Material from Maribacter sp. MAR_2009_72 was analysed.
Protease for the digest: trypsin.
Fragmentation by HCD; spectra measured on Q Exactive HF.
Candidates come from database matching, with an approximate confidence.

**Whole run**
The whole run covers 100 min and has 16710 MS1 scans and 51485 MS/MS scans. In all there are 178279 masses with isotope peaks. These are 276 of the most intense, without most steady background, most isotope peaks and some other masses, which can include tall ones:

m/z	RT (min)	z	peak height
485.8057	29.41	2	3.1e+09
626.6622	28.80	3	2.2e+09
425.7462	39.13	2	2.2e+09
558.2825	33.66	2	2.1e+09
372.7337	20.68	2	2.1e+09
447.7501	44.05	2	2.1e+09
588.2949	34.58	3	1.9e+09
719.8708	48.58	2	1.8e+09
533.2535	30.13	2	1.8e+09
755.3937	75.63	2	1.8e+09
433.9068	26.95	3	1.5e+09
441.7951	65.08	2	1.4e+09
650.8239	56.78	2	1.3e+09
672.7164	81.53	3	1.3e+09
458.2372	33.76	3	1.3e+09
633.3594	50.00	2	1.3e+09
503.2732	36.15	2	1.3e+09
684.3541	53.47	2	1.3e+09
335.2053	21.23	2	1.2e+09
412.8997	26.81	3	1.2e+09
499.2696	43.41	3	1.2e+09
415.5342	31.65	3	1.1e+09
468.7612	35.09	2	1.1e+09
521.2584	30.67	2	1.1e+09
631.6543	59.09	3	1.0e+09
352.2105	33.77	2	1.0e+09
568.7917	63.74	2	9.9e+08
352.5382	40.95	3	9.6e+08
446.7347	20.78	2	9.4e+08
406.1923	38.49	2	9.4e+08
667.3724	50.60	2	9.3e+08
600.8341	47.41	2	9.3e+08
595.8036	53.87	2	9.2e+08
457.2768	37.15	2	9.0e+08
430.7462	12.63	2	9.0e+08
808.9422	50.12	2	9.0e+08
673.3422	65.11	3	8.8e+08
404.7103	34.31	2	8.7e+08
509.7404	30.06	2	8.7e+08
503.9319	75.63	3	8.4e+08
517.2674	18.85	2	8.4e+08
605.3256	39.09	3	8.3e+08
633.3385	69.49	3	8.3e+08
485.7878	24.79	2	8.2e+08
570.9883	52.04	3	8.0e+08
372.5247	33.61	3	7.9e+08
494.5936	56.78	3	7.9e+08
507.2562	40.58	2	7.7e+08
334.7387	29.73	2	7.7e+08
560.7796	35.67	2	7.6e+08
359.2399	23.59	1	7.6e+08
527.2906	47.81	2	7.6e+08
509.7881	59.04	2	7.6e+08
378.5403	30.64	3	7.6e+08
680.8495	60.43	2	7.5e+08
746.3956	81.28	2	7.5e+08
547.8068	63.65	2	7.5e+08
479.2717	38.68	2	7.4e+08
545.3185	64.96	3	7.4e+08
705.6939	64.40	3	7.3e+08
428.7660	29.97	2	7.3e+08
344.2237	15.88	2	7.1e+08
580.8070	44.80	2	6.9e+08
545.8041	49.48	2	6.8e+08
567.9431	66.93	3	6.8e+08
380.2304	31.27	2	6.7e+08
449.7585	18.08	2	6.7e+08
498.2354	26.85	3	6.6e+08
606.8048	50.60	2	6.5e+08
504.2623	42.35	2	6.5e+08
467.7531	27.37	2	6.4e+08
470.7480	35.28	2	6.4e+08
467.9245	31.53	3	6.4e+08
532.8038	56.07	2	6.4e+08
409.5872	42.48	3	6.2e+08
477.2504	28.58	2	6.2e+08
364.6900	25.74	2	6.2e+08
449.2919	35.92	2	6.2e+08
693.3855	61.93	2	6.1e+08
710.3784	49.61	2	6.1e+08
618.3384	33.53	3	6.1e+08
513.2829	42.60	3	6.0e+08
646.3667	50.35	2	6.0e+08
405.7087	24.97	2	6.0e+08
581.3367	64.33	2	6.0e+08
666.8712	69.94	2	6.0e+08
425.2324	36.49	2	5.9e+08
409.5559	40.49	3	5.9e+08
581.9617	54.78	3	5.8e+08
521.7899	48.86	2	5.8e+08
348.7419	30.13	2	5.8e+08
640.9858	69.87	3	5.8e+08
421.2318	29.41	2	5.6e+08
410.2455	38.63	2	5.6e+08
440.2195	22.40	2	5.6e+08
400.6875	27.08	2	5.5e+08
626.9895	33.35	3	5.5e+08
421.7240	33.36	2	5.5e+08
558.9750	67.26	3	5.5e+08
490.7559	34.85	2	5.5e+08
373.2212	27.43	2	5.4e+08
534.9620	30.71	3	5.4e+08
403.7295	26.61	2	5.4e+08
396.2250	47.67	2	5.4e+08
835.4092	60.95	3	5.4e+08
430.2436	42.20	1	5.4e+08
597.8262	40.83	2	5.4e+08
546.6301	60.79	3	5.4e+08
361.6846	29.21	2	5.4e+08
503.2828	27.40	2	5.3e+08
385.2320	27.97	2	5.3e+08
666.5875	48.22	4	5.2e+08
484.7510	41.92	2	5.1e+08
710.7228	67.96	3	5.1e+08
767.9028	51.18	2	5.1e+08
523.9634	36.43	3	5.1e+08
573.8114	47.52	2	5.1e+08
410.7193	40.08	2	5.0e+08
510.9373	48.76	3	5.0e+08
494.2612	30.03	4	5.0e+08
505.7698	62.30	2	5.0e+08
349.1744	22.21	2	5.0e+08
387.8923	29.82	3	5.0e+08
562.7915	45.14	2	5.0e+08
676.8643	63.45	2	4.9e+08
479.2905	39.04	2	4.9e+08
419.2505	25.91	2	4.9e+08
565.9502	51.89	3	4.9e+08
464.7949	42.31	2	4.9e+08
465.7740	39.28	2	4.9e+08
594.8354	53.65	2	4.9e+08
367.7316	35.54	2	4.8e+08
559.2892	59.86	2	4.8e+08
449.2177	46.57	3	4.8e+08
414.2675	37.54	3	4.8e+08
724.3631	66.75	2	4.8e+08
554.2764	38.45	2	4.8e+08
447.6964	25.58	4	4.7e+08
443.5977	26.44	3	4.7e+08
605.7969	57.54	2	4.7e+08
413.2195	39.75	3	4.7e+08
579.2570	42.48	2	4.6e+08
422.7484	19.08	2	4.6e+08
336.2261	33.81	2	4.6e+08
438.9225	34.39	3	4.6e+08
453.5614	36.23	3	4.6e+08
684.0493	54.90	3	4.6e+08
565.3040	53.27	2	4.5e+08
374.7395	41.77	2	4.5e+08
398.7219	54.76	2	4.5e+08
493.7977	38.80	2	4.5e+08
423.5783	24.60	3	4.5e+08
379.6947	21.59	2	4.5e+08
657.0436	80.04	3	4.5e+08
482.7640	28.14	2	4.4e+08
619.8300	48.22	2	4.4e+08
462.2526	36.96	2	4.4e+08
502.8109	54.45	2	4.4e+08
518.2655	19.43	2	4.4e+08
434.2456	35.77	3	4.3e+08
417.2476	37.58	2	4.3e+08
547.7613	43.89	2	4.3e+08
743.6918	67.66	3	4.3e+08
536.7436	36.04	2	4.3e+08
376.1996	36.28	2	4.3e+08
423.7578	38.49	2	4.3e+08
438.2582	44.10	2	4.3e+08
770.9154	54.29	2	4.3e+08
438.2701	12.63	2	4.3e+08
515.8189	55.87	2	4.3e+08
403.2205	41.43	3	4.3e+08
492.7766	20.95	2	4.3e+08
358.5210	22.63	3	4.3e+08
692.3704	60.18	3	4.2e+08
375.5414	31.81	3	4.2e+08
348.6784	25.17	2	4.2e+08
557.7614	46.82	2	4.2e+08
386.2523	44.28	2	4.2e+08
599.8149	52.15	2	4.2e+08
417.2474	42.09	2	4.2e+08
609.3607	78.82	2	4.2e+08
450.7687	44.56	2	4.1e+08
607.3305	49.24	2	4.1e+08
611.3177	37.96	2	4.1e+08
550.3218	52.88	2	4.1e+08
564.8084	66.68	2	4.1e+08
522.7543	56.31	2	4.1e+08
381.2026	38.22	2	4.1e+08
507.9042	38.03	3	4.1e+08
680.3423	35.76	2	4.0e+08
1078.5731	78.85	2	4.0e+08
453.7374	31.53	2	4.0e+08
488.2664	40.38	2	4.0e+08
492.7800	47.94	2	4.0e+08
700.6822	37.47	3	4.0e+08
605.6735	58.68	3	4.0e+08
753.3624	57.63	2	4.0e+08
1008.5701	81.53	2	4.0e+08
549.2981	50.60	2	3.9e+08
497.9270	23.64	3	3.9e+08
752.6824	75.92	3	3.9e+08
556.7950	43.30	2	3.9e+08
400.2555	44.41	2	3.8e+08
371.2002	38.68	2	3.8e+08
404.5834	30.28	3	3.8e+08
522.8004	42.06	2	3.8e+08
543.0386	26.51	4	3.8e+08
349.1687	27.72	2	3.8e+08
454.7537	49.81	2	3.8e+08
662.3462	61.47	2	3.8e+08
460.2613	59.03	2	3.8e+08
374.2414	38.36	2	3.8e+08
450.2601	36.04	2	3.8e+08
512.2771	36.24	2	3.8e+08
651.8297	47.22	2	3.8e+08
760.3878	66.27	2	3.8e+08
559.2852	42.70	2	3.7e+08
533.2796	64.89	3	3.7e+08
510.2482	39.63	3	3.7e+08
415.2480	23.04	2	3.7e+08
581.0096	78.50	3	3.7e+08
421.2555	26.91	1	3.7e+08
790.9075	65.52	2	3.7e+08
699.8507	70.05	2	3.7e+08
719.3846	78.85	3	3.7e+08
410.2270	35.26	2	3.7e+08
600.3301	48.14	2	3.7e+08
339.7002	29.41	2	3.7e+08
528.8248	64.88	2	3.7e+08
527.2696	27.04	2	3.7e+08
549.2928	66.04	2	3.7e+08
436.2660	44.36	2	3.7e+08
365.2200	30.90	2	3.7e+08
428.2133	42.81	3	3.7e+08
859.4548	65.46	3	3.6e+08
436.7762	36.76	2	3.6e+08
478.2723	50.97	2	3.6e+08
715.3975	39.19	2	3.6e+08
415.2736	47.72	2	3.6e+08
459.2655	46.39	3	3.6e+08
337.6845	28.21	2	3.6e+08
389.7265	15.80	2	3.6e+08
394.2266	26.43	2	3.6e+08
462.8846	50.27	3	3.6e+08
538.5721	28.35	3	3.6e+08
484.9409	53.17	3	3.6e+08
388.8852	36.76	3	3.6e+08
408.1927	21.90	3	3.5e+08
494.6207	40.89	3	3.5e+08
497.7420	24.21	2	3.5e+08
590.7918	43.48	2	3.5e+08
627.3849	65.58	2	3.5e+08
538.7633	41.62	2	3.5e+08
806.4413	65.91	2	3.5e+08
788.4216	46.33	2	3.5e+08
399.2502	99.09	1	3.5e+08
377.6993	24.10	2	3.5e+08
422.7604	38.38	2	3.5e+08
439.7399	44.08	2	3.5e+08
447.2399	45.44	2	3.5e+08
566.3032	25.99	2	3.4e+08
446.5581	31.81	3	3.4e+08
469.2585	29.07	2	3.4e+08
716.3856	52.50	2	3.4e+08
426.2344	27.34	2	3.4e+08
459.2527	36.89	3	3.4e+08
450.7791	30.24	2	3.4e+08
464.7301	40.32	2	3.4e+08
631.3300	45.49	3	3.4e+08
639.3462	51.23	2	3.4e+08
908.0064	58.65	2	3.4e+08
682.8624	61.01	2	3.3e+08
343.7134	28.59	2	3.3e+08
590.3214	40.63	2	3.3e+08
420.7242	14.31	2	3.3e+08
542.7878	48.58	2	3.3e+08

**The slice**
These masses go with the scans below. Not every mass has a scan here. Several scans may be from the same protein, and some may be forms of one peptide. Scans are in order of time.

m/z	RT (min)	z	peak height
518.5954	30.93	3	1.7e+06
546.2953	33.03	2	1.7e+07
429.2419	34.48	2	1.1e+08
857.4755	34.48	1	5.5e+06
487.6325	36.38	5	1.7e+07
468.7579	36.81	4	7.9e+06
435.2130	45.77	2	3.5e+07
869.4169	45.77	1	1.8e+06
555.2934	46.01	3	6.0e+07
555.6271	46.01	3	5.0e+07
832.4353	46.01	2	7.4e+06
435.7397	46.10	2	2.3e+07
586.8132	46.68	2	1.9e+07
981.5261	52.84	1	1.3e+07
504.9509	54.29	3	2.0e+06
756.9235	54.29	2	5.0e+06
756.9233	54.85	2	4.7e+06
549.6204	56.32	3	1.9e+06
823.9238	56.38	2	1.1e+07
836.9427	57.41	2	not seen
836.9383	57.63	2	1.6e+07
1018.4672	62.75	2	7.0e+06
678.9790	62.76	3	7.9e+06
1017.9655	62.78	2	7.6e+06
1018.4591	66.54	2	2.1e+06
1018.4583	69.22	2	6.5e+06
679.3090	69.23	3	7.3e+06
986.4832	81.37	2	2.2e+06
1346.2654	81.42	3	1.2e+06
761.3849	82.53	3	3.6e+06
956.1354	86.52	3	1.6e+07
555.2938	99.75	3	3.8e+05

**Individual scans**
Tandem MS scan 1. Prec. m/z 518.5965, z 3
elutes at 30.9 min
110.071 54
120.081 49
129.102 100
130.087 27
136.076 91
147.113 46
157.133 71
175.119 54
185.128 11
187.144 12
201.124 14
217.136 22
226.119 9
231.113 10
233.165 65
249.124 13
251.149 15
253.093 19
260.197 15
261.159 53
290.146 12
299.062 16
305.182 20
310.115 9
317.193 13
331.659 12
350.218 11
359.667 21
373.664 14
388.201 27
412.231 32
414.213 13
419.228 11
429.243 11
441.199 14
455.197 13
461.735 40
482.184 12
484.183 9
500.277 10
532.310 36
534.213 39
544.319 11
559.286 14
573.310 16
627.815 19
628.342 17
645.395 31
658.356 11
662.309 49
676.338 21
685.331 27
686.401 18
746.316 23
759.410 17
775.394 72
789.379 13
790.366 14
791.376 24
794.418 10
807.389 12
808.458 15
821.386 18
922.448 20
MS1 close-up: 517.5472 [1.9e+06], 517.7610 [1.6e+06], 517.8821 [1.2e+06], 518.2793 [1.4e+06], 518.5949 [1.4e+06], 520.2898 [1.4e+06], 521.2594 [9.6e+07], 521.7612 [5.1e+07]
ID: AIDHGDHYILNGTK
Match confidence: high
Assignments:
* 147.113 = y1
* 305.182 = y3
* 419.228 = y4
* 532.310 = y5
* 645.395 = y6
* 808.458 = y7
* 559.286 = y10^2
* 627.815 = y11^2
* 685.331 = y12^2
* 185.128 = b2
* 746.316 = b7
* 373.664 = b7^2
* 455.197 = b8^2
* 129.102 = y1-18
* 130.087 = y1-17
* 157.133 = a2
* 310.115 = DHG internal
* 414.213 = HYI internal
* 110.071 = H immonium
* 136.076 = Y immonium

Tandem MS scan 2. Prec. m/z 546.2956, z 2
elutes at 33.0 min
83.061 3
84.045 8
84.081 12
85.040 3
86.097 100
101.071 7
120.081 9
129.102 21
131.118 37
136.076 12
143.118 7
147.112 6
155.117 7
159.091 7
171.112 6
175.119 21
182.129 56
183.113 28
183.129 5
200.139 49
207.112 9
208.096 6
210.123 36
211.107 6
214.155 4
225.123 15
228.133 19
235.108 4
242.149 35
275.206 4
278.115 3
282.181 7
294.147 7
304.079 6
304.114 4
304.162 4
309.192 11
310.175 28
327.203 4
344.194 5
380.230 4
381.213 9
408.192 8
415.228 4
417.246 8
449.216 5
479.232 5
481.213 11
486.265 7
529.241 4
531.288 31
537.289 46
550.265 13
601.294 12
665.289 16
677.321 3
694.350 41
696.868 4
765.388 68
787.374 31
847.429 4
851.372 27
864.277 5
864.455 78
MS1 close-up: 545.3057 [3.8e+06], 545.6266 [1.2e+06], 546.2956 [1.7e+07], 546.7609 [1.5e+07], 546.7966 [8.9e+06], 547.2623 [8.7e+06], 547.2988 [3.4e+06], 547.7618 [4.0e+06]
ID: QVVAYNIER
Match confidence: high
Assignments:
* 175.119 = y1
* 304.162 = y2
* 417.246 = y3
* 531.288 = y4
* 694.350 = y5
* 765.388 = y6
* 864.455 = y7
* 228.133 = b2
* 327.203 = b3
* 677.321 = y5-17
* 847.429 = y7-17
* 210.123 = b2-18
* 211.107 = b2-17
* 309.192 = b3-18
* 310.175 = b3-17
* 380.230 = b4-18
* 381.213 = b4-17
* 101.071 = a1
* 200.139 = a2
* 537.289 = prec-18^2
* 143.118 = VA-28 internal
* 171.112 = VA internal
* 207.112 = AY-28 internal
* 235.108 = AY internal
* 278.115 = YN internal
* 84.045 = E-18 immonium
* 86.097 = L/I immonium
* 136.076 = Y immonium

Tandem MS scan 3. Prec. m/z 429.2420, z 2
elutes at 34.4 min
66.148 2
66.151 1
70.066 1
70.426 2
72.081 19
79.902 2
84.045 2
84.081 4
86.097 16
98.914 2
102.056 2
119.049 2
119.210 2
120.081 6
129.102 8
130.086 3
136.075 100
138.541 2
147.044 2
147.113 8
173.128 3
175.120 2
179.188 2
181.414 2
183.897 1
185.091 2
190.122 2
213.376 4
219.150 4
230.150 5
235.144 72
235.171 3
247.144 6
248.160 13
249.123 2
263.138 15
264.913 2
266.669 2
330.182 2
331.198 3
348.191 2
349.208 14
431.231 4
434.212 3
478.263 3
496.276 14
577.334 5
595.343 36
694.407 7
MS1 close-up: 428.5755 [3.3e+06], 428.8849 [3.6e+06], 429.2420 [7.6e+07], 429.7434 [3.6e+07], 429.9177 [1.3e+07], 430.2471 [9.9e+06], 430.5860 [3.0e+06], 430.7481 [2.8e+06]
ID: YVVFTTK
Match confidence: high
Source protein: alpha-L-fucosidase (SAMN05192545_2388, A0ABY0UN79, Maribacter dokdonensis)
Assignments:
* 147.113 = y1
* 248.160 = y2
* 349.208 = y3
* 496.276 = y4
* 595.343 = y5
* 694.407 = y6
* 263.138 = b2
* 129.102 = y1-18
* 130.086 = y1-17
* 230.150 = y2-18
* 331.198 = y3-18
* 478.263 = y4-18
* 577.334 = y5-18
* 235.144 = a2
* 219.150 = VF-28 internal
* 247.144 = VF internal
* 249.123 = FT internal
* 330.182 = VFT-18 internal
* 348.191 = VFT internal
* 72.081 = V immonium
* 84.081 = K-17 immonium
* 120.081 = F immonium
* 136.075 = Y immonium

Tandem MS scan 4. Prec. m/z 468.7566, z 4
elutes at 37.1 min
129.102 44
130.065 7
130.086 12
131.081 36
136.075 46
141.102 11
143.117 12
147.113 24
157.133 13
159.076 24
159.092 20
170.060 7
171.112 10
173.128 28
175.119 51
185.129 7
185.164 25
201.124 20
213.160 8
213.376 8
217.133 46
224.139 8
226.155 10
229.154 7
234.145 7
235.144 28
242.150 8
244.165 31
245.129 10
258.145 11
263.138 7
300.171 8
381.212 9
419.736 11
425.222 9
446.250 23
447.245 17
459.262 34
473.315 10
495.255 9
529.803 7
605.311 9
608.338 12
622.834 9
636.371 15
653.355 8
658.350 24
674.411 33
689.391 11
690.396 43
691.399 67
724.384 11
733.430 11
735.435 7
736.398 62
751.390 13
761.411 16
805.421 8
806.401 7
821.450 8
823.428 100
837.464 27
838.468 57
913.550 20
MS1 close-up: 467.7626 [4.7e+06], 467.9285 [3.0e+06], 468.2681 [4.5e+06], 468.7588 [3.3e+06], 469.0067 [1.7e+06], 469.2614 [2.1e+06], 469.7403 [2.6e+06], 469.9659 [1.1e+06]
ID: SAVLWAGEHSVVYTKPK
Match confidence: high
Assignments:
* 147.113 = y1
* 244.165 = y2
* 636.371 = y5
* 735.435 = y6
* 529.803 = y9^2
* 622.834 = y11^2
* 658.350 = y12^2
* 751.390 = y13^2
* 159.076 = b2
* 258.145 = b3
* 129.102 = y1-18
* 130.086 = y1-17
* 226.155 = y2-18
* 806.401 = b15-17^2
* 131.081 = a2
* 136.075 = Y immonium
* 159.092 = W immonium
Likely also present: ISGAINFSK/2 at m/z 468.76, with b2 201.124, y2 234.145, y3 381.212, y4 495.255, y5 608.338, y7 736.398, y8 823.428

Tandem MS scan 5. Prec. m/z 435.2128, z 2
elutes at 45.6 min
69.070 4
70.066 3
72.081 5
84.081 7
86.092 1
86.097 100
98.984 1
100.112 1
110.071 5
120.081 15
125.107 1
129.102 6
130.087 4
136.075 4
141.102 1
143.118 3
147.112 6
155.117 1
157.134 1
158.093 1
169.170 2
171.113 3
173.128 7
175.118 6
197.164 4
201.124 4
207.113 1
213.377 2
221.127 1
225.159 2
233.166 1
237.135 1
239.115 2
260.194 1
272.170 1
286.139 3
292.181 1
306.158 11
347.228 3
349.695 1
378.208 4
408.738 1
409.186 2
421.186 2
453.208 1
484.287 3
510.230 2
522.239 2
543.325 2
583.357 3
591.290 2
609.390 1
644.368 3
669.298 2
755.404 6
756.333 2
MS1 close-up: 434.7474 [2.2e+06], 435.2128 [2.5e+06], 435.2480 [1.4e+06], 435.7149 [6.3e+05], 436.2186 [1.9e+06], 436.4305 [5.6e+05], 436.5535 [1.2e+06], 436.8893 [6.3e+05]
ID: LSFTDMR
Match confidence: high
Assignments:
* 175.118 = y1
* 306.158 = y2
* 421.186 = y3
* 522.239 = y4
* 669.298 = y5
* 756.333 = y6
* 201.124 = b2
* 158.093 = y1-17
* 173.128 = a2
* 86.097 = L/I immonium
* 120.081 = F immonium

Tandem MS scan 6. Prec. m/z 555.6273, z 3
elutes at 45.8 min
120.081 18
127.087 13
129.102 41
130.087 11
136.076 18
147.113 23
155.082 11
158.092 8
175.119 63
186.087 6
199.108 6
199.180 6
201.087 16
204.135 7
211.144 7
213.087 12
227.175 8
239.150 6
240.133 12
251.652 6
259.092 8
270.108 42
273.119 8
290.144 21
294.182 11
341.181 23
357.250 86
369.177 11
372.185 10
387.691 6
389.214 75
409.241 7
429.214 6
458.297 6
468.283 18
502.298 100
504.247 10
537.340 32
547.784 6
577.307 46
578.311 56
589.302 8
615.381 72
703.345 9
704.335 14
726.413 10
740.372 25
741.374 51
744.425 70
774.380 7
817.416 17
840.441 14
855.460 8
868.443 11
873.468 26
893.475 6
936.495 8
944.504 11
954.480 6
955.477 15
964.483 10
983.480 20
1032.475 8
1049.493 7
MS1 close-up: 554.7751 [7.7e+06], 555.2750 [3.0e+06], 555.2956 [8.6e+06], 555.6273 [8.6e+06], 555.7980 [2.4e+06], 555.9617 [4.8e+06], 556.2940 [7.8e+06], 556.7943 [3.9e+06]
ID: QKYSVNAEELLVDR via the M+1 peak
Match confidence: high
Assignments:
* 175.119 = y1
* 290.144 = y2
* 389.214 = y3
* 502.298 = y4
* 251.652 = y4^2
* 615.381 = y5
* 744.425 = y6
* 873.468 = y7
* 944.504 = y8
* 1049.493 = b9
* 158.092 = y1-17
* 273.119 = y2-17
* 372.185 = y3-17
* 726.413 = y6-18
* 855.460 = y7-18
* 239.150 = b2-18
* 240.133 = b2-17
* 120.081 = b2-18^2
* 589.302 = b5-17
* 703.345 = b6-17
* 774.380 = b7-17
* 387.691 = b7-17^2
* 186.087 = NA internal
* 199.180 = LL-28 internal
* 201.087 = AE internal
* 227.175 = LL internal
* 259.092 = EE internal
* 136.076 = Y immonium

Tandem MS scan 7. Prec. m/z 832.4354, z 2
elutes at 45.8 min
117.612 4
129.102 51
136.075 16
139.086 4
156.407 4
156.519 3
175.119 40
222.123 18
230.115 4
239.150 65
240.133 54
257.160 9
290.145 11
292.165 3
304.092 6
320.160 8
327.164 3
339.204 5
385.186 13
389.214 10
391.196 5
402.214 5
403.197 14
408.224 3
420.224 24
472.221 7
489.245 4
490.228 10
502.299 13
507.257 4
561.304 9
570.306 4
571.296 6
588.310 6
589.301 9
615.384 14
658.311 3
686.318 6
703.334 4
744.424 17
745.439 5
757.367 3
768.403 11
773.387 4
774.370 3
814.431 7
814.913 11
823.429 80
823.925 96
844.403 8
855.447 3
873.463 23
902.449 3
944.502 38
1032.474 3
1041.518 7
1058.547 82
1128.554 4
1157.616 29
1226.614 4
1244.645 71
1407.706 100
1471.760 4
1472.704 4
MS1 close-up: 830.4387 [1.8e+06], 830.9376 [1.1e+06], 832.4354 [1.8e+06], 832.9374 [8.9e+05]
ID: QKYSVNAEELLVDR
Match confidence: high
Assignments:
* 175.119 = y1
* 290.145 = y2
* 389.214 = y3
* 502.299 = y4
* 615.384 = y5
* 744.424 = y6
* 873.463 = y7
* 944.502 = y8
* 1058.547 = y9
* 1157.616 = y10
* 1244.645 = y11
* 1407.706 = y12
* 768.403 = y13^2
* 257.160 = b2
* 420.224 = b3
* 507.257 = b4
* 1041.518 = y9-17
* 570.306 = y10-18^2
* 239.150 = b2-18
* 240.133 = b2-17
* 402.214 = b3-18
* 403.197 = b3-17
* 489.245 = b4-18
* 490.228 = b4-17
* 588.310 = b5-18
* 589.301 = b5-17
* 703.334 = b6-17
* 773.387 = b7-18
* 774.370 = b7-17
* 823.429 = prec-18^2
* 823.925 = prec-17^2
* 292.165 = KY internal
* 136.075 = Y immonium

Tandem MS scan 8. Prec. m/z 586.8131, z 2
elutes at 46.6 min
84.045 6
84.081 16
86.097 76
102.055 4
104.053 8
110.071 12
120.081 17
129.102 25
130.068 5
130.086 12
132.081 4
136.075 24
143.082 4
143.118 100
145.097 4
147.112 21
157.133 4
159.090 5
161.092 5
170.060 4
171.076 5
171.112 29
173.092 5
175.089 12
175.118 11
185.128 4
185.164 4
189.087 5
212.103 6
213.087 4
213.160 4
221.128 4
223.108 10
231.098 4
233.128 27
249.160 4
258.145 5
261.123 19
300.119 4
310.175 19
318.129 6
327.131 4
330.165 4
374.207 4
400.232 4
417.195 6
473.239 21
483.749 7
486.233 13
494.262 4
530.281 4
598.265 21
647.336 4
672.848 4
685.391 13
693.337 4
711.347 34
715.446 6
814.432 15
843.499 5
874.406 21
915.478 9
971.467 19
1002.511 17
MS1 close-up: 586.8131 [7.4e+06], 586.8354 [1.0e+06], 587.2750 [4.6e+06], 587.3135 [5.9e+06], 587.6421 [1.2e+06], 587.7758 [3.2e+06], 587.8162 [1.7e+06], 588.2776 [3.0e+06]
ID: GLSTEVLYYK
Match confidence: high
Source protein: Protease-4 (SAMN05192545_2747, A0ABY0URV2, Maribacter dokdonensis)
Assignments:
* 147.112 = y1
* 310.175 = y2
* 473.239 = y3
* 685.391 = y5
* 814.432 = y6
* 915.478 = y7
* 1002.511 = y8
* 171.112 = b2
* 258.145 = b3
* 129.102 = y1-18
* 130.086 = y1-17
* 143.118 = a2
* 161.092 = ST-28 internal
* 171.076 = ST-18 internal
* 185.164 = VL-28 internal
* 189.087 = ST internal
* 213.087 = TE-18 internal
* 213.160 = VL internal
* 231.098 = TE internal
* 300.119 = STE-18 internal
* 318.129 = STE internal
* 327.131 = YY internal
* 330.165 = TEV internal
* 417.195 = STEV internal
* 84.045 = E-18 immonium
* 84.081 = K-17 immonium
* 86.097 = L/I immonium
* 102.055 = E immonium
* 136.075 = Y immonium

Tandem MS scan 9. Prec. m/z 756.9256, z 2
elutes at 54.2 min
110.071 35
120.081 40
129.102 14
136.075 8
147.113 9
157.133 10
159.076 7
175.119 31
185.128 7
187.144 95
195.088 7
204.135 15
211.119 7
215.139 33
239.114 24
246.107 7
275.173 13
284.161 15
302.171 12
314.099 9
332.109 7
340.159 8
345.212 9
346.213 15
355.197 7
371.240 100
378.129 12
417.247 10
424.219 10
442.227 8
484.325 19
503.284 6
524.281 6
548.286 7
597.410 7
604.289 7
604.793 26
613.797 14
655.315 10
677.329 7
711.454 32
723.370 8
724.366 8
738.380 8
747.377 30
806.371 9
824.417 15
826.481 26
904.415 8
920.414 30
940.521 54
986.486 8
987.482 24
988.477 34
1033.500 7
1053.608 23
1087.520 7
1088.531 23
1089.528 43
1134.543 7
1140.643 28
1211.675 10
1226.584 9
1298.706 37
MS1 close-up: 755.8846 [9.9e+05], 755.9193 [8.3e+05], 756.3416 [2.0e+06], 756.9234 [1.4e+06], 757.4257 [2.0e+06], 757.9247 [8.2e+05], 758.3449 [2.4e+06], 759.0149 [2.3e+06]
ID: TISASLNNDLIPVR
Match confidence: high
Source protein: SusD/RagB family nutrient-binding outer membrane lipoprotein (V1I91_03740, A0ABU7IRG4, Maribacter cobaltidurans)
Assignments:
* 175.119 = y1
* 371.240 = y3
* 484.325 = y4
* 597.410 = y5
* 826.481 = y7
* 940.521 = y8
* 1053.608 = y9
* 1140.643 = y10
* 1211.675 = y11
* 1298.706 = y12
* 215.139 = b2
* 302.171 = b3
* 284.161 = b3-18
* 355.197 = b4-18
* 442.227 = b5-18
* 187.144 = a2
* 159.076 = SA internal
* 246.107 = SAS internal

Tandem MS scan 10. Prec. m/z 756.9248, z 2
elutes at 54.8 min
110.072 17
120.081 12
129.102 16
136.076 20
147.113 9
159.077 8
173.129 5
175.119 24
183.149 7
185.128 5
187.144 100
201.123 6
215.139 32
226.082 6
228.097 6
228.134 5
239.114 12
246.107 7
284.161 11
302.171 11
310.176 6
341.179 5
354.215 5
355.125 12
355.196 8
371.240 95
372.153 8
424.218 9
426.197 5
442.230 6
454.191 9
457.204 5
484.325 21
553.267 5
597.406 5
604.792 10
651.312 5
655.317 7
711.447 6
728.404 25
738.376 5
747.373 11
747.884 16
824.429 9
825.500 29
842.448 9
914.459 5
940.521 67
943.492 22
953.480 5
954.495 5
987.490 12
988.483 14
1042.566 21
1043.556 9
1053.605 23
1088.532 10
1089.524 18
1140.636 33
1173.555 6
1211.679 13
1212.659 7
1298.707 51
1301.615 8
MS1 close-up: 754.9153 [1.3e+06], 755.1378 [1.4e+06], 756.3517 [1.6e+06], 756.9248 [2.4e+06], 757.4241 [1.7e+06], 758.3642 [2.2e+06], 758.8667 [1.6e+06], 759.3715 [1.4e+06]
The same precursor as scan 9. The peaks in common include scan 9's y3, y4, y5, y8, y9, y10, y11 and y12.
ID: TISASLNNDLIPVR
Match confidence: high
Source protein: SusD/RagB family nutrient-binding outer membrane lipoprotein (V1I91_03740, A0ABU7IRG4, Maribacter cobaltidurans)
Assignments:
* 175.119 = y1
* 371.240 = y3
* 484.325 = y4
* 597.406 = y5
* 940.521 = y8
* 1053.605 = y9
* 1140.636 = y10
* 1211.679 = y11
* 1298.707 = y12
* 215.139 = b2
* 302.171 = b3
* 354.215 = y3-17
* 284.161 = b3-18
* 355.196 = b4-18
* 442.230 = b5-18
* 187.144 = a2
* 159.077 = SA internal
* 173.129 = IS-28 internal
* 201.123 = IS internal
* 228.097 = SAS-18 internal
* 228.134 = LN internal
* 246.107 = SAS internal
* 457.204 = LNND internal

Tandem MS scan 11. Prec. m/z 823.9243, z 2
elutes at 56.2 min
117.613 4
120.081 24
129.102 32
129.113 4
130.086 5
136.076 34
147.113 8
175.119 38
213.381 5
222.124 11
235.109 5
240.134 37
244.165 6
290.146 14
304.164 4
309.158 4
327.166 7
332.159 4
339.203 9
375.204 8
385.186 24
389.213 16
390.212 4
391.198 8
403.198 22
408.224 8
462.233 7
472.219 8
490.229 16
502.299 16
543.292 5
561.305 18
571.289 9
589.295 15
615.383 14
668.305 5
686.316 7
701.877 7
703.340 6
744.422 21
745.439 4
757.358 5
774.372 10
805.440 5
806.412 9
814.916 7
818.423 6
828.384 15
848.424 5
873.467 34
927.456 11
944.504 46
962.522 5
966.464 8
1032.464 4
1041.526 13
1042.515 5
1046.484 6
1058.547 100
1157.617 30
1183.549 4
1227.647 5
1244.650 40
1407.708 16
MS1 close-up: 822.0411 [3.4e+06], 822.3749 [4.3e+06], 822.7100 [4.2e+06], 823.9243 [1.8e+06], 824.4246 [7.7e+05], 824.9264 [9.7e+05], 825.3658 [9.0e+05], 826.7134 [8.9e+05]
Compared with scan 7, the neutral mass is about 17.02 Da lighter. Recurring here: scan 7's y5, y6, y7, y8, y9, y10, y11 and y12. Shifted by that mass: scan 7's b2 to 240.134, b3 to 403.198, b4 to 490.229.
ID: (-17.03)-QKYSVNAEELLVDR
Match confidence: high
Assignments:
* 175.119 = y1
* 290.146 = y2
* 389.213 = y3
* 502.299 = y4
* 615.383 = y5
* 744.422 = y6
* 873.467 = y7
* 944.504 = y8
* 1058.547 = y9
* 1157.617 = y10
* 1244.650 = y11
* 1407.708 = y12
* 240.134 = b2
* 403.198 = b3
* 490.229 = b4
* 589.295 = b5
* 703.340 = b6
* 774.372 = b7
* 1032.464 = b9
* 1041.526 = y9-17
* 222.124 = b2-18
* 385.186 = b3-18
* 472.219 = b4-18
* 571.289 = b5-18
* 686.316 = b6-17
* 757.358 = b7-17
* 375.204 = a3
* 462.233 = a4
* 561.305 = a5
* 814.916 = prec-18^2
* 129.113 = R immonium
* 136.076 = Y immonium

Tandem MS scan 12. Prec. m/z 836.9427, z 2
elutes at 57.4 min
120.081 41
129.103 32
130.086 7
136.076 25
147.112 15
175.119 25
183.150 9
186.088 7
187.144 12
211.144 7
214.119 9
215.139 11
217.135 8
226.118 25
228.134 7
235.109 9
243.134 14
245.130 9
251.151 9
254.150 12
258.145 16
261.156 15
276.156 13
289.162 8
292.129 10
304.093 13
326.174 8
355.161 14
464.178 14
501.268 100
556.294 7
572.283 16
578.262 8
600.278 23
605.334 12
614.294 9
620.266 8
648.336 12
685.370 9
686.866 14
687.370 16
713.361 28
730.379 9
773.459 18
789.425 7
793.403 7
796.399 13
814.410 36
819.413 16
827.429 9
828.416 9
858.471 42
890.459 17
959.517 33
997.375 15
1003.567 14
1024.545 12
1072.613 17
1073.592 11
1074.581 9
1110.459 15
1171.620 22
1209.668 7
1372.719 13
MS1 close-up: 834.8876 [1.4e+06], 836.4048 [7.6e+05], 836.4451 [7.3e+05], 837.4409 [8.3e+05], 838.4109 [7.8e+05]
ID: VNSPGGSALTSDIIWR
Match confidence: fairly high
Source protein: Protease-4 (SAMN05192545_2747, A0ABY0URV2, Maribacter dokdonensis)
Assignments:
* 175.119 = y1
* 789.425 = y6
* 1003.567 = y8
* 1074.581 = y9
* 1372.719 = y13
* 686.866 = y13^2
* 730.379 = y14^2
* 214.119 = b2
* 685.370 = y5-17
* 828.416 = prec-17^2
* 687.370 = y13^2 M+1
Likely also present: VSFEHLTPLFPQEK/2 at m/z 836.44, with y1 147.112, y2 276.156, y4 501.268, b5 600.278, y5 648.336, b6 713.361, b7 814.410, y7 858.471, y8 959.517, b9 1024.545, b10 1171.620, y10 1209.668

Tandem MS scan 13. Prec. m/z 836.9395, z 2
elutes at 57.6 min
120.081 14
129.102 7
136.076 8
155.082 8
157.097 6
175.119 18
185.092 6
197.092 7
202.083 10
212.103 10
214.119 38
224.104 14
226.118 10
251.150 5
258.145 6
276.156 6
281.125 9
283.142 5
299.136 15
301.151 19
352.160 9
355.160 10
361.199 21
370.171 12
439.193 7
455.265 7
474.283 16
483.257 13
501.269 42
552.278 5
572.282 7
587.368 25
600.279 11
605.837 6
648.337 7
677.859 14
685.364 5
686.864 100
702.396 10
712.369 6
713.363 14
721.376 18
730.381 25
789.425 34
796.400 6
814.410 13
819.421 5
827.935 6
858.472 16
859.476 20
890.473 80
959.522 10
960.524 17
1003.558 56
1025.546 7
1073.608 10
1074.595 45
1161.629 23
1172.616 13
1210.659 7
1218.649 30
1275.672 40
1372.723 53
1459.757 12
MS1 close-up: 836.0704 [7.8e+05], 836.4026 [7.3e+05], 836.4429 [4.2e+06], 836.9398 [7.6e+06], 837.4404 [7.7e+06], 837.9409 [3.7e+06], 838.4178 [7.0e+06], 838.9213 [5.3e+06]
The same precursor as scan 12 and at about the same time. The peaks in common include scan 12's b2, y1, y6, y8, y9, y13, y13^2 and y14^2.
ID: VNSPGGSALTSDIIWR
Match confidence: high
Source protein: Protease-4 (SAMN05192545_2747, A0ABY0URV2, Maribacter dokdonensis)
Assignments:
* 175.119 = y1
* 361.199 = y2
* 474.283 = y3
* 587.368 = y4
* 702.396 = y5
* 789.425 = y6
* 890.473 = y7
* 1003.558 = y8
* 1074.595 = y9
* 1161.629 = y10
* 1218.649 = y11
* 1275.672 = y12
* 1372.723 = y13
* 686.864 = y13^2
* 1459.757 = y14
* 730.381 = y14^2
* 214.119 = b2
* 301.151 = b3
* 685.364 = y5-17
* 677.859 = y13-18^2
* 721.376 = y14-18^2
* 197.092 = b2-17
* 283.142 = b3-18
* 827.935 = prec-18^2
* 155.082 = PG internal
* 157.097 = SP-28 internal
* 185.092 = SP internal
* 202.083 = NS internal
* 212.103 = PGG internal
* 281.125 = NSP-18 internal
* 299.136 = NSP internal
* 370.171 = PGGSA internal
* 483.257 = PGGSAL internal

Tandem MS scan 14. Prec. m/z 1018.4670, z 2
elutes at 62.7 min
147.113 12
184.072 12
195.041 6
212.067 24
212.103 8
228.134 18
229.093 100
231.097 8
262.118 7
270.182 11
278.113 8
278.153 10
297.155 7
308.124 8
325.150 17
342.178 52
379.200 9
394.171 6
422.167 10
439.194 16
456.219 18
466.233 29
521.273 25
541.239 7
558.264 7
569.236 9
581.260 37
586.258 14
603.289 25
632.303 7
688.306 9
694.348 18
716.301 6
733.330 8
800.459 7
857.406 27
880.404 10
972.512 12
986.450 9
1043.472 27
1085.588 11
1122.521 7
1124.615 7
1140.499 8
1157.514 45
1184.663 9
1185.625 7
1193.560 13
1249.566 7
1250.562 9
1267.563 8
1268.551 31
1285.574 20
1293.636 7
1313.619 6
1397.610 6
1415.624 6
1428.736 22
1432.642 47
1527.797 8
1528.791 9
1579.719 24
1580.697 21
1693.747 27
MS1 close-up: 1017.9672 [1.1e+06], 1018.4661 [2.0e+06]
ID: NNLNFFQNGEYIDSTMK via the M+1 peak
Match confidence: high
Assignments:
* 147.113 = y1
* 278.153 = y2
* 379.200 = y3
* 466.233 = y4
* 581.260 = y5
* 694.348 = y6
* 857.406 = y7
* 986.450 = y8
* 1043.472 = y9
* 1157.514 = y10
* 1285.574 = y11
* 1432.642 = y12
* 1579.719 = y13
* 1693.747 = y14
* 229.093 = b2
* 342.178 = b3
* 456.219 = b4
* 603.289 = b5
* 1267.563 = y11-18
* 1268.551 = y11-17
* 1415.624 = y12-17
* 212.067 = b2-17
* 325.150 = b3-17
* 439.194 = b4-17
* 586.258 = b5-17
* 733.330 = b6-17
* 228.134 = NL internal
* 262.118 = NF internal

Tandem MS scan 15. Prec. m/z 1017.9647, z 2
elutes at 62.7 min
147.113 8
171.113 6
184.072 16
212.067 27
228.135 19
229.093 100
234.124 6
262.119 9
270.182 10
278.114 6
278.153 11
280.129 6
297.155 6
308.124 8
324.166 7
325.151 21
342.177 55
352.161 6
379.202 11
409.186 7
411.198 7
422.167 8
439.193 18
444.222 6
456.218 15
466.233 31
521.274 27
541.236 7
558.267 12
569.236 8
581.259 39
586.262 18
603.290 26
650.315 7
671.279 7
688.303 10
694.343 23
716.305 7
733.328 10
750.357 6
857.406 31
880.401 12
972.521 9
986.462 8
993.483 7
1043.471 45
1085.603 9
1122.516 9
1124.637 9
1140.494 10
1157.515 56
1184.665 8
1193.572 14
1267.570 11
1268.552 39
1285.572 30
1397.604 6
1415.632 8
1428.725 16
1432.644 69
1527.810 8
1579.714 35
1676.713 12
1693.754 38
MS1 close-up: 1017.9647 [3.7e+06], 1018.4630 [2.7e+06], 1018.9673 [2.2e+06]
ID: NNLNFFQNGEYIDSTMK
Match confidence: high
Assignments:
* 147.113 = y1
* 278.153 = y2
* 379.202 = y3
* 466.233 = y4
* 581.259 = y5
* 694.343 = y6
* 857.406 = y7
* 1043.471 = y9
* 1157.515 = y10
* 1285.572 = y11
* 1432.644 = y12
* 1579.714 = y13
* 1693.754 = y14
* 229.093 = b2
* 342.177 = b3
* 456.218 = b4
* 603.290 = b5
* 750.357 = b6
* 1140.494 = y10-17
* 1267.570 = y11-18
* 1268.552 = y11-17
* 1676.713 = y14-17
* 212.067 = b2-17
* 324.166 = b3-18
* 325.151 = b3-17
* 439.193 = b4-17
* 586.262 = b5-17
* 733.328 = b6-17
* 228.135 = NL internal
* 234.124 = NF-28 internal
* 262.119 = NF internal
* 409.186 = NFF internal

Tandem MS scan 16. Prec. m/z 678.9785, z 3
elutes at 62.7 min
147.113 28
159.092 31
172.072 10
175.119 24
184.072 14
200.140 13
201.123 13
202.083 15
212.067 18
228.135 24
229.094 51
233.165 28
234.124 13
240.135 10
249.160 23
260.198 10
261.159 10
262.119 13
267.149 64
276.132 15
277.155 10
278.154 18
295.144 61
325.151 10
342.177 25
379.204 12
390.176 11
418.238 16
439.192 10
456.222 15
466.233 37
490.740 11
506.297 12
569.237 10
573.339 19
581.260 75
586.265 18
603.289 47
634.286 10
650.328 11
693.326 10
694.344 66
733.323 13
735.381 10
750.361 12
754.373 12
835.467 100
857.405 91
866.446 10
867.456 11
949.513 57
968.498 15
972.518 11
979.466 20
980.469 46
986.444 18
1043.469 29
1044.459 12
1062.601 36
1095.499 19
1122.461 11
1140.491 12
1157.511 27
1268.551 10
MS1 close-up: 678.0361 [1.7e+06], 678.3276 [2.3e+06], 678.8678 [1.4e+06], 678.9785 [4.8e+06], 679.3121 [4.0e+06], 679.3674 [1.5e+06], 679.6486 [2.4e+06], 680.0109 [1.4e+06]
Same neutral mass as scan 15, at another charge and at about the same time. The peaks in common include scan 15's y2, y3, y4, y5, y6, y7, y9 and y10.
ID: NNLNFFQNGEYIDSTMK
Match confidence: high
Assignments:
* 147.113 = y1
* 278.154 = y2
* 379.204 = y3
* 466.233 = y4
* 581.260 = y5
* 694.344 = y6
* 857.405 = y7
* 986.444 = y8
* 1043.469 = y9
* 1157.511 = y10
* 229.094 = b2
* 342.177 = b3
* 456.222 = b4
* 603.289 = b5
* 750.361 = b6
* 1140.491 = y10-17
* 1268.551 = y11-17
* 634.286 = y11-18^2
* 212.067 = b2-17
* 325.151 = b3-17
* 439.192 = b4-17
* 586.265 = b5-17
* 733.323 = b6-17
* 172.072 = NG internal
* 200.140 = NL-28 internal
* 228.135 = NL internal
* 234.124 = NF-28 internal
* 249.160 = YI-28 internal
* 262.119 = NF internal
* 267.149 = FF-28 internal
* 276.132 = FQ internal
* 277.155 = YI internal
* 295.144 = FF internal
* 390.176 = FQN internal

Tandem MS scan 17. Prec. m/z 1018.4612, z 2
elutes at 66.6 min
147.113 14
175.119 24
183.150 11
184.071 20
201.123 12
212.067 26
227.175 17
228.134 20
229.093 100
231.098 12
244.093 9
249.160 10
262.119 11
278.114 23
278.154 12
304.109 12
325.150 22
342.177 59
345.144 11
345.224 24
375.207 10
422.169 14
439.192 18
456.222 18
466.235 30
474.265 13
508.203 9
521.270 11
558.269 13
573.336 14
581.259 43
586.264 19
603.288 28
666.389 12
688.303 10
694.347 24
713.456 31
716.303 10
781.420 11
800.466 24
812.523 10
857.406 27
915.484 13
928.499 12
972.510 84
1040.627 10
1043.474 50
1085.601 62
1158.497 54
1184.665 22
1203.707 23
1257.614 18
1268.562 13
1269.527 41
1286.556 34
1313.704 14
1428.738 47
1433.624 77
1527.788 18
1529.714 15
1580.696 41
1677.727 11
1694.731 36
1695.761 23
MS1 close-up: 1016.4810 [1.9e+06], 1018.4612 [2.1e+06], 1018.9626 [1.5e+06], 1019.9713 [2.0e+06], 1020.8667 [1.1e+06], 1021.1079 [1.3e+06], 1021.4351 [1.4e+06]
Against scan 15, this peptide measures about 0.99 Da heavier. Shared peaks include scan 15's b5, y1, y2, y4, y5, y6, y7 and y9. Shifted by that mass: that scan's y10 to 1158.497, y11 to 1286.556, y12 to 1433.624, y13 to 1580.696, y14 to 1694.731.
ID: NNLNFFQN(+0.98)GEYIDSTMK
Match confidence: high
Assignments:
* 147.113 = y1
* 278.154 = y2
* 466.235 = y4
* 581.259 = y5
* 694.347 = y6
* 857.406 = y7
* 1043.474 = y9
* 1158.497 = y10
* 1286.556 = y11
* 1433.624 = y12
* 1580.696 = y13
* 1694.731 = y14
* 229.093 = b2
* 342.177 = b3
* 456.222 = b4
* 603.288 = b5
* 1269.527 = y11-17
* 212.067 = b2-17
* 325.150 = b3-17
* 439.192 = b4-17
* 586.264 = b5-17
* 228.134 = NL internal
* 244.093 = QN(+0.98) internal
* 262.119 = NF internal

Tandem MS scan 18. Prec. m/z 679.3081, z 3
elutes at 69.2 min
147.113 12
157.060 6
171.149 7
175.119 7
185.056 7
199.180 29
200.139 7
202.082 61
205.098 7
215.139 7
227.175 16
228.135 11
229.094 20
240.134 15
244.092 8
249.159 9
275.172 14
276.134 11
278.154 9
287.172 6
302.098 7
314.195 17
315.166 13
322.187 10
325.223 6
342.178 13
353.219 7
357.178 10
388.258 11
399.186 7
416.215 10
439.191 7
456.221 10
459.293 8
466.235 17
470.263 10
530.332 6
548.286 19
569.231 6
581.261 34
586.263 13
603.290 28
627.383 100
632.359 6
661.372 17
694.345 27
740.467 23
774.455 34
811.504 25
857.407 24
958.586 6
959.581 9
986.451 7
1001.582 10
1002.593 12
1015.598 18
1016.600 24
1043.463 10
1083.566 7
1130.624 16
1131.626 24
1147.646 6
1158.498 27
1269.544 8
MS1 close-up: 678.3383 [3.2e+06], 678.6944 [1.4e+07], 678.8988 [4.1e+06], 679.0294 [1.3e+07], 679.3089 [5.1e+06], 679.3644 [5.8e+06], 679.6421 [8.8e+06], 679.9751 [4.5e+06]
Same neutral mass as scan 17, at another charge, but 3 min later. Shared peaks include scan 17's b5, y1, y2, y4, y5, y6, y7 and y10.
ID: NNLNFFQN(+0.98)GEYIDSTMK
Match confidence: fairly high
Assignments:
* 147.113 = y1
* 278.154 = y2
* 466.235 = y4
* 581.261 = y5
* 694.345 = y6
* 857.407 = y7
* 986.451 = y8
* 1158.498 = y10
* 229.094 = b2
* 342.178 = b3
* 456.221 = b4
* 603.290 = b5
* 1269.544 = y11-17
* 439.191 = b4-17
* 586.263 = b5-17
* 302.098 = N(+0.98)GE internal

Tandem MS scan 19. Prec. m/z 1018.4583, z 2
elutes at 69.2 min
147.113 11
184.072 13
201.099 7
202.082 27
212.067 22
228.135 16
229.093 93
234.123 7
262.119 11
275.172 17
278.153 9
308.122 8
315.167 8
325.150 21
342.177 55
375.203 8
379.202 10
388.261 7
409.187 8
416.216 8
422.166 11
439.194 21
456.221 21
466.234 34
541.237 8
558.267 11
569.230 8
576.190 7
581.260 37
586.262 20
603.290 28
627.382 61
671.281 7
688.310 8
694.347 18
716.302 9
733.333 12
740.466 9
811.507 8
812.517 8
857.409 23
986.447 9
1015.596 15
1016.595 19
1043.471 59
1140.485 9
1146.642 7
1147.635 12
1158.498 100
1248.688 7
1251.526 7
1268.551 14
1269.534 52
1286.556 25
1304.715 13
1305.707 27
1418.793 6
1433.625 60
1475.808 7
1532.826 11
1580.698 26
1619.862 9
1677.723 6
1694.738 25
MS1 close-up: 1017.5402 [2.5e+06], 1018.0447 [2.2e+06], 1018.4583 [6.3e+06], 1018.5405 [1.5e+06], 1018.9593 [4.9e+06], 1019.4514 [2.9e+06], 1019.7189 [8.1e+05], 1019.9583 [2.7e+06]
The same neutral mass as scan 18, in a different charge state and at about the same time. The peaks in common include that scan's y1, y2, y4, y5, y6, y7, y8 and y10.
ID: NNLNFFQN(+0.98)GEYIDSTMK
Match confidence: high
Assignments:
* 147.113 = y1
* 278.153 = y2
* 379.202 = y3
* 466.234 = y4
* 581.260 = y5
* 694.347 = y6
* 857.409 = y7
* 986.447 = y8
* 1043.471 = y9
* 1158.498 = y10
* 1286.556 = y11
* 1433.625 = y12
* 1580.698 = y13
* 1694.738 = y14
* 229.093 = b2
* 342.177 = b3
* 456.221 = b4
* 603.290 = b5
* 1140.485 = y10-18
* 1268.551 = y11-18
* 1269.534 = y11-17
* 1677.723 = y14-17
* 212.067 = b2-17
* 325.150 = b3-17
* 439.194 = b4-17
* 586.262 = b5-17
* 733.333 = b6-17
* 201.099 = a2
* 228.135 = NL internal
* 234.123 = NF-28 internal
* 262.119 = NF internal
* 375.203 = LNF internal
* 409.187 = NFF internal

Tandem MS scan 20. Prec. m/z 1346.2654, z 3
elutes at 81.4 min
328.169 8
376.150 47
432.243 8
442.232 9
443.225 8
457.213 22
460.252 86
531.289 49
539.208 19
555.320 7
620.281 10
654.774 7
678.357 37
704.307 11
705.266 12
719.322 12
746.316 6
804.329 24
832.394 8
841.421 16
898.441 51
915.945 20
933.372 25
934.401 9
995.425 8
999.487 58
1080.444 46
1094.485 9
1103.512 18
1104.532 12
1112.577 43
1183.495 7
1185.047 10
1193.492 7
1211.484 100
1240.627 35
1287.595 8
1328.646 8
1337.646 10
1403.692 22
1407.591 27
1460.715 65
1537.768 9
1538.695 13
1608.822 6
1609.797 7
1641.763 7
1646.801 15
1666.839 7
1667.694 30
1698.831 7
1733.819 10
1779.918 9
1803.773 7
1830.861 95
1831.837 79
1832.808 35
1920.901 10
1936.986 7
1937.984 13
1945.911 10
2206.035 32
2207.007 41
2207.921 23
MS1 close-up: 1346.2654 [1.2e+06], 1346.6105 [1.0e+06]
ID: DMGYTHVEFMPVMEYPYDPSWGYQLTGYFAPTSR via the M+1 peak
Match confidence: high
Assignments:
* 460.252 = y4
* 531.289 = y5
* 678.357 = y6
* 841.421 = y7
* 898.441 = y8
* 999.487 = y9
* 1112.577 = y10
* 1240.627 = y11
* 1403.692 = y12
* 1460.715 = y13
* 1646.801 = y14
* 1733.819 = y15
* 1830.861 = y16
* 915.945 = y16^2
* 1945.911 = y17
* 2206.035 = y19
* 1103.512 = y19^2
* 1185.047 = y20^2
* 705.266 = b6
* 804.329 = b7
* 933.372 = b8
* 1080.444 = b9
* 1211.484 = b10
* 654.774 = b11^2
* 1407.591 = b12
* 704.307 = b12^2
* 1667.694 = b14
* 443.225 = y4-17
* 1183.495 = a10
* 328.169 = MPV internal
* 376.150 = PYD internal
* 457.213 = PVME internal
* 746.316 = PYDPSW internal

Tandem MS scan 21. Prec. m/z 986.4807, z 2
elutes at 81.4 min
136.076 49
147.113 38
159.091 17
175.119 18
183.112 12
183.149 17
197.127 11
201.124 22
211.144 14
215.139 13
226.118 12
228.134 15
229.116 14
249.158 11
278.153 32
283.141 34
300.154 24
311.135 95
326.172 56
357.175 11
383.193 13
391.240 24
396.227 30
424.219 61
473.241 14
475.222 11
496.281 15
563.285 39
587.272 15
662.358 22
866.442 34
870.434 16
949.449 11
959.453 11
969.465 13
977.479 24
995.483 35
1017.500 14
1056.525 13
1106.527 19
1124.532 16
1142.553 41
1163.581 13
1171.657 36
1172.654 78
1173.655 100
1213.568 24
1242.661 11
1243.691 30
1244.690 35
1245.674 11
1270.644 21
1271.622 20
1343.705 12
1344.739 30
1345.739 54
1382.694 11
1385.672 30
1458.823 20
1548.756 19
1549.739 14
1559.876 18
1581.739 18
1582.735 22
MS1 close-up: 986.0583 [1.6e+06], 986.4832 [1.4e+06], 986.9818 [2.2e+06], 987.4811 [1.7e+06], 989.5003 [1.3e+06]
ID: (-17.03)-QAGALYDKFEGFVGDLMK
Match confidence: high
Assignments:
* 147.113 = y1
* 278.153 = y2
* 391.240 = y3
* 563.285 = y5
* 662.358 = y6
* 866.442 = y8
* 995.483 = y9
* 1142.553 = y10
* 1270.644 = y11
* 1385.672 = y12
* 1548.756 = y13
* 311.135 = b4
* 424.219 = b5
* 587.272 = b6
* 977.479 = b9
* 1106.527 = b10
* 1581.739 = b15
* 1124.532 = y10-18
* 959.453 = b9-18
* 283.141 = a4
* 396.227 = a5
* 136.076 = Y immonium
* 1582.735 = b15 M+1

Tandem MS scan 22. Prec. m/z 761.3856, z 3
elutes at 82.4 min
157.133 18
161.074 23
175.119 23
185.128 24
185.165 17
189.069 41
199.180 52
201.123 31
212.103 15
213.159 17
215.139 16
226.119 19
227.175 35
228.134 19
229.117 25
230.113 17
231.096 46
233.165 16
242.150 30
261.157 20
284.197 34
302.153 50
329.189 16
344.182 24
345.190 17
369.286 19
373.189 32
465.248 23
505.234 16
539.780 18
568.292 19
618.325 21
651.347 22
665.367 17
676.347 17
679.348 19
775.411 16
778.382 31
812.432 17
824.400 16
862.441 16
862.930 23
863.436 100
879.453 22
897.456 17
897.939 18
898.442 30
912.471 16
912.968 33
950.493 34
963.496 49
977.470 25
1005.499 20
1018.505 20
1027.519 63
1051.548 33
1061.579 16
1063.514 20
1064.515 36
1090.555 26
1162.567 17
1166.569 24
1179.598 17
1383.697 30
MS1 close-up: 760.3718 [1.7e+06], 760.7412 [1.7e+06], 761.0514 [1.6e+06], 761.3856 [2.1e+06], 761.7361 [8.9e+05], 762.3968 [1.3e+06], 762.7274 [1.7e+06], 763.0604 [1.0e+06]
ID: GMLAIFTYGFQTALDNFKDK via the M+2 peak
Match confidence: high
Assignments:
* 651.347 = y5
* 879.453 = y7
* 950.493 = y8
* 1051.548 = y9
* 1179.598 = y10
* 1383.697 = y12
* 824.400 = y14^2
* 897.939 = y15^2
* 189.069 = b2
* 302.153 = b3
* 373.189 = b4
* 897.456 = b8
* 862.441 = y7-17
* 1162.567 = y10-17
* 161.074 = a2
* 898.442 = y15^2 M+1

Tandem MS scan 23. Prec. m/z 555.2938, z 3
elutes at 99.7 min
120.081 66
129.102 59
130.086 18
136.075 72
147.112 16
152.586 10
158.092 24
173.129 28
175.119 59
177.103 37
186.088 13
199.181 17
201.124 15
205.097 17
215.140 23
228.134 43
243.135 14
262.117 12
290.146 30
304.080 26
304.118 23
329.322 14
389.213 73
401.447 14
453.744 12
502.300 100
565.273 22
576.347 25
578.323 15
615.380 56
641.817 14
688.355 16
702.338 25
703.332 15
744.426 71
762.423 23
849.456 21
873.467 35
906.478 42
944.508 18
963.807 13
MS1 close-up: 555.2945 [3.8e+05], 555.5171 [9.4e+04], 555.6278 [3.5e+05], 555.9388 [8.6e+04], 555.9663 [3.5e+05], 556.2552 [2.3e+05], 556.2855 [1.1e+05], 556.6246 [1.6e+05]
Same neutral mass as scan 7, at another charge, but 54 min later. Recurring here: that scan's y1, y2, y3, y4, y5, y6, y7 and y8.
ID: QKYSVNAEELLVDR
Match confidence: high
Assignments:
* 175.119 = y1
* 290.146 = y2
* 389.213 = y3
* 502.300 = y4
* 615.380 = y5
* 744.426 = y6
* 873.467 = y7
* 944.508 = y8
* 158.092 = y1-17
* 120.081 = b2-18^2
* 186.088 = NA internal
* 215.140 = EL-28 internal
* 243.135 = EL internal
* 136.075 = Y immonium

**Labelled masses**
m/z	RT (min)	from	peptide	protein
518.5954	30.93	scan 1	AIDHGDHYILNGTK	-
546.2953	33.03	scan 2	QVVAYNIER	-
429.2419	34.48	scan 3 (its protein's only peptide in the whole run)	YVVFTTK	alpha-L-fucosidase (A0ABY0UN79) (rests on one peptide)
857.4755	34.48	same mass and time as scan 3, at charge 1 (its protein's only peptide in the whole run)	YVVFTTK	alpha-L-fucosidase (A0ABY0UN79) (rests on one peptide)
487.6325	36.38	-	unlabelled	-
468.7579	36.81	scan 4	SAVLWAGEHSVVYTKPK	-
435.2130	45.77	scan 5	LSFTDMR	-
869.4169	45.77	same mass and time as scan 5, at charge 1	LSFTDMR	-
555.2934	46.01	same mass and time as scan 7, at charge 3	QKYSVNAEELLVDR	-
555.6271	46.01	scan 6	QKYSVNAEELLVDR via the M+1 peak	-
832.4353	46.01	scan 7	QKYSVNAEELLVDR	-
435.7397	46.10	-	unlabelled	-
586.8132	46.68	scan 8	GLSTEVLYYK	Protease-4 (A0ABY0URV2)
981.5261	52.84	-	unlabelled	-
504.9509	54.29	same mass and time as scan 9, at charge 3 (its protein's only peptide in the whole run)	TISASLNNDLIPVR	SusD/RagB family nutrient-binding outer membrane lipoprotein (A0ABU7IRG4) (rests on one peptide)
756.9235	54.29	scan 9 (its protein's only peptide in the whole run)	TISASLNNDLIPVR	SusD/RagB family nutrient-binding outer membrane lipoprotein (A0ABU7IRG4) (rests on one peptide)
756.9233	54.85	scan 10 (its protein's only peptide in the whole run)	TISASLNNDLIPVR	SusD/RagB family nutrient-binding outer membrane lipoprotein (A0ABU7IRG4) (rests on one peptide)
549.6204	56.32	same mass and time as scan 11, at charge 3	(-17.03)-QKYSVNAEELLVDR	-
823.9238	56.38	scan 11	(-17.03)-QKYSVNAEELLVDR	-
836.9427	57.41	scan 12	VNSPGGSALTSDIIWR	Protease-4 (A0ABY0URV2)
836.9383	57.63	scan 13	VNSPGGSALTSDIIWR	Protease-4 (A0ABY0URV2)
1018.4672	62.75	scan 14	NNLNFFQNGEYIDSTMK via the M+1 peak	-
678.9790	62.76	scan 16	NNLNFFQNGEYIDSTMK	-
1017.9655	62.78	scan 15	NNLNFFQNGEYIDSTMK	-
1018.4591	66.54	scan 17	NNLNFFQN(+0.98)GEYIDSTMK	-
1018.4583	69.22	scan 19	NNLNFFQN(+0.98)GEYIDSTMK	-
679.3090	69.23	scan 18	NNLNFFQN(+0.98)GEYIDSTMK	-
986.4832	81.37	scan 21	(-17.03)-QAGALYDKFEGFVGDLMK	-
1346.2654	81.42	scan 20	DMGYTHVEFMPVMEYPYDPSWGYQLTGYFAPTSR via the M+1 peak	-
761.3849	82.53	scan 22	GMLAIFTYGFQTALDNFKDK via the M+2 peak	-
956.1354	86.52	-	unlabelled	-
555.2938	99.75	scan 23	QKYSVNAEELLVDR	-

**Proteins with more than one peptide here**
- Scans 8, 12 and 13: 2 peptides of Protease-4 (SAMN05192545_2747, A0ABY0URV2, Maribacter dokdonensis). These scans cover residues 160-169 and 347-362 of its 586 residues.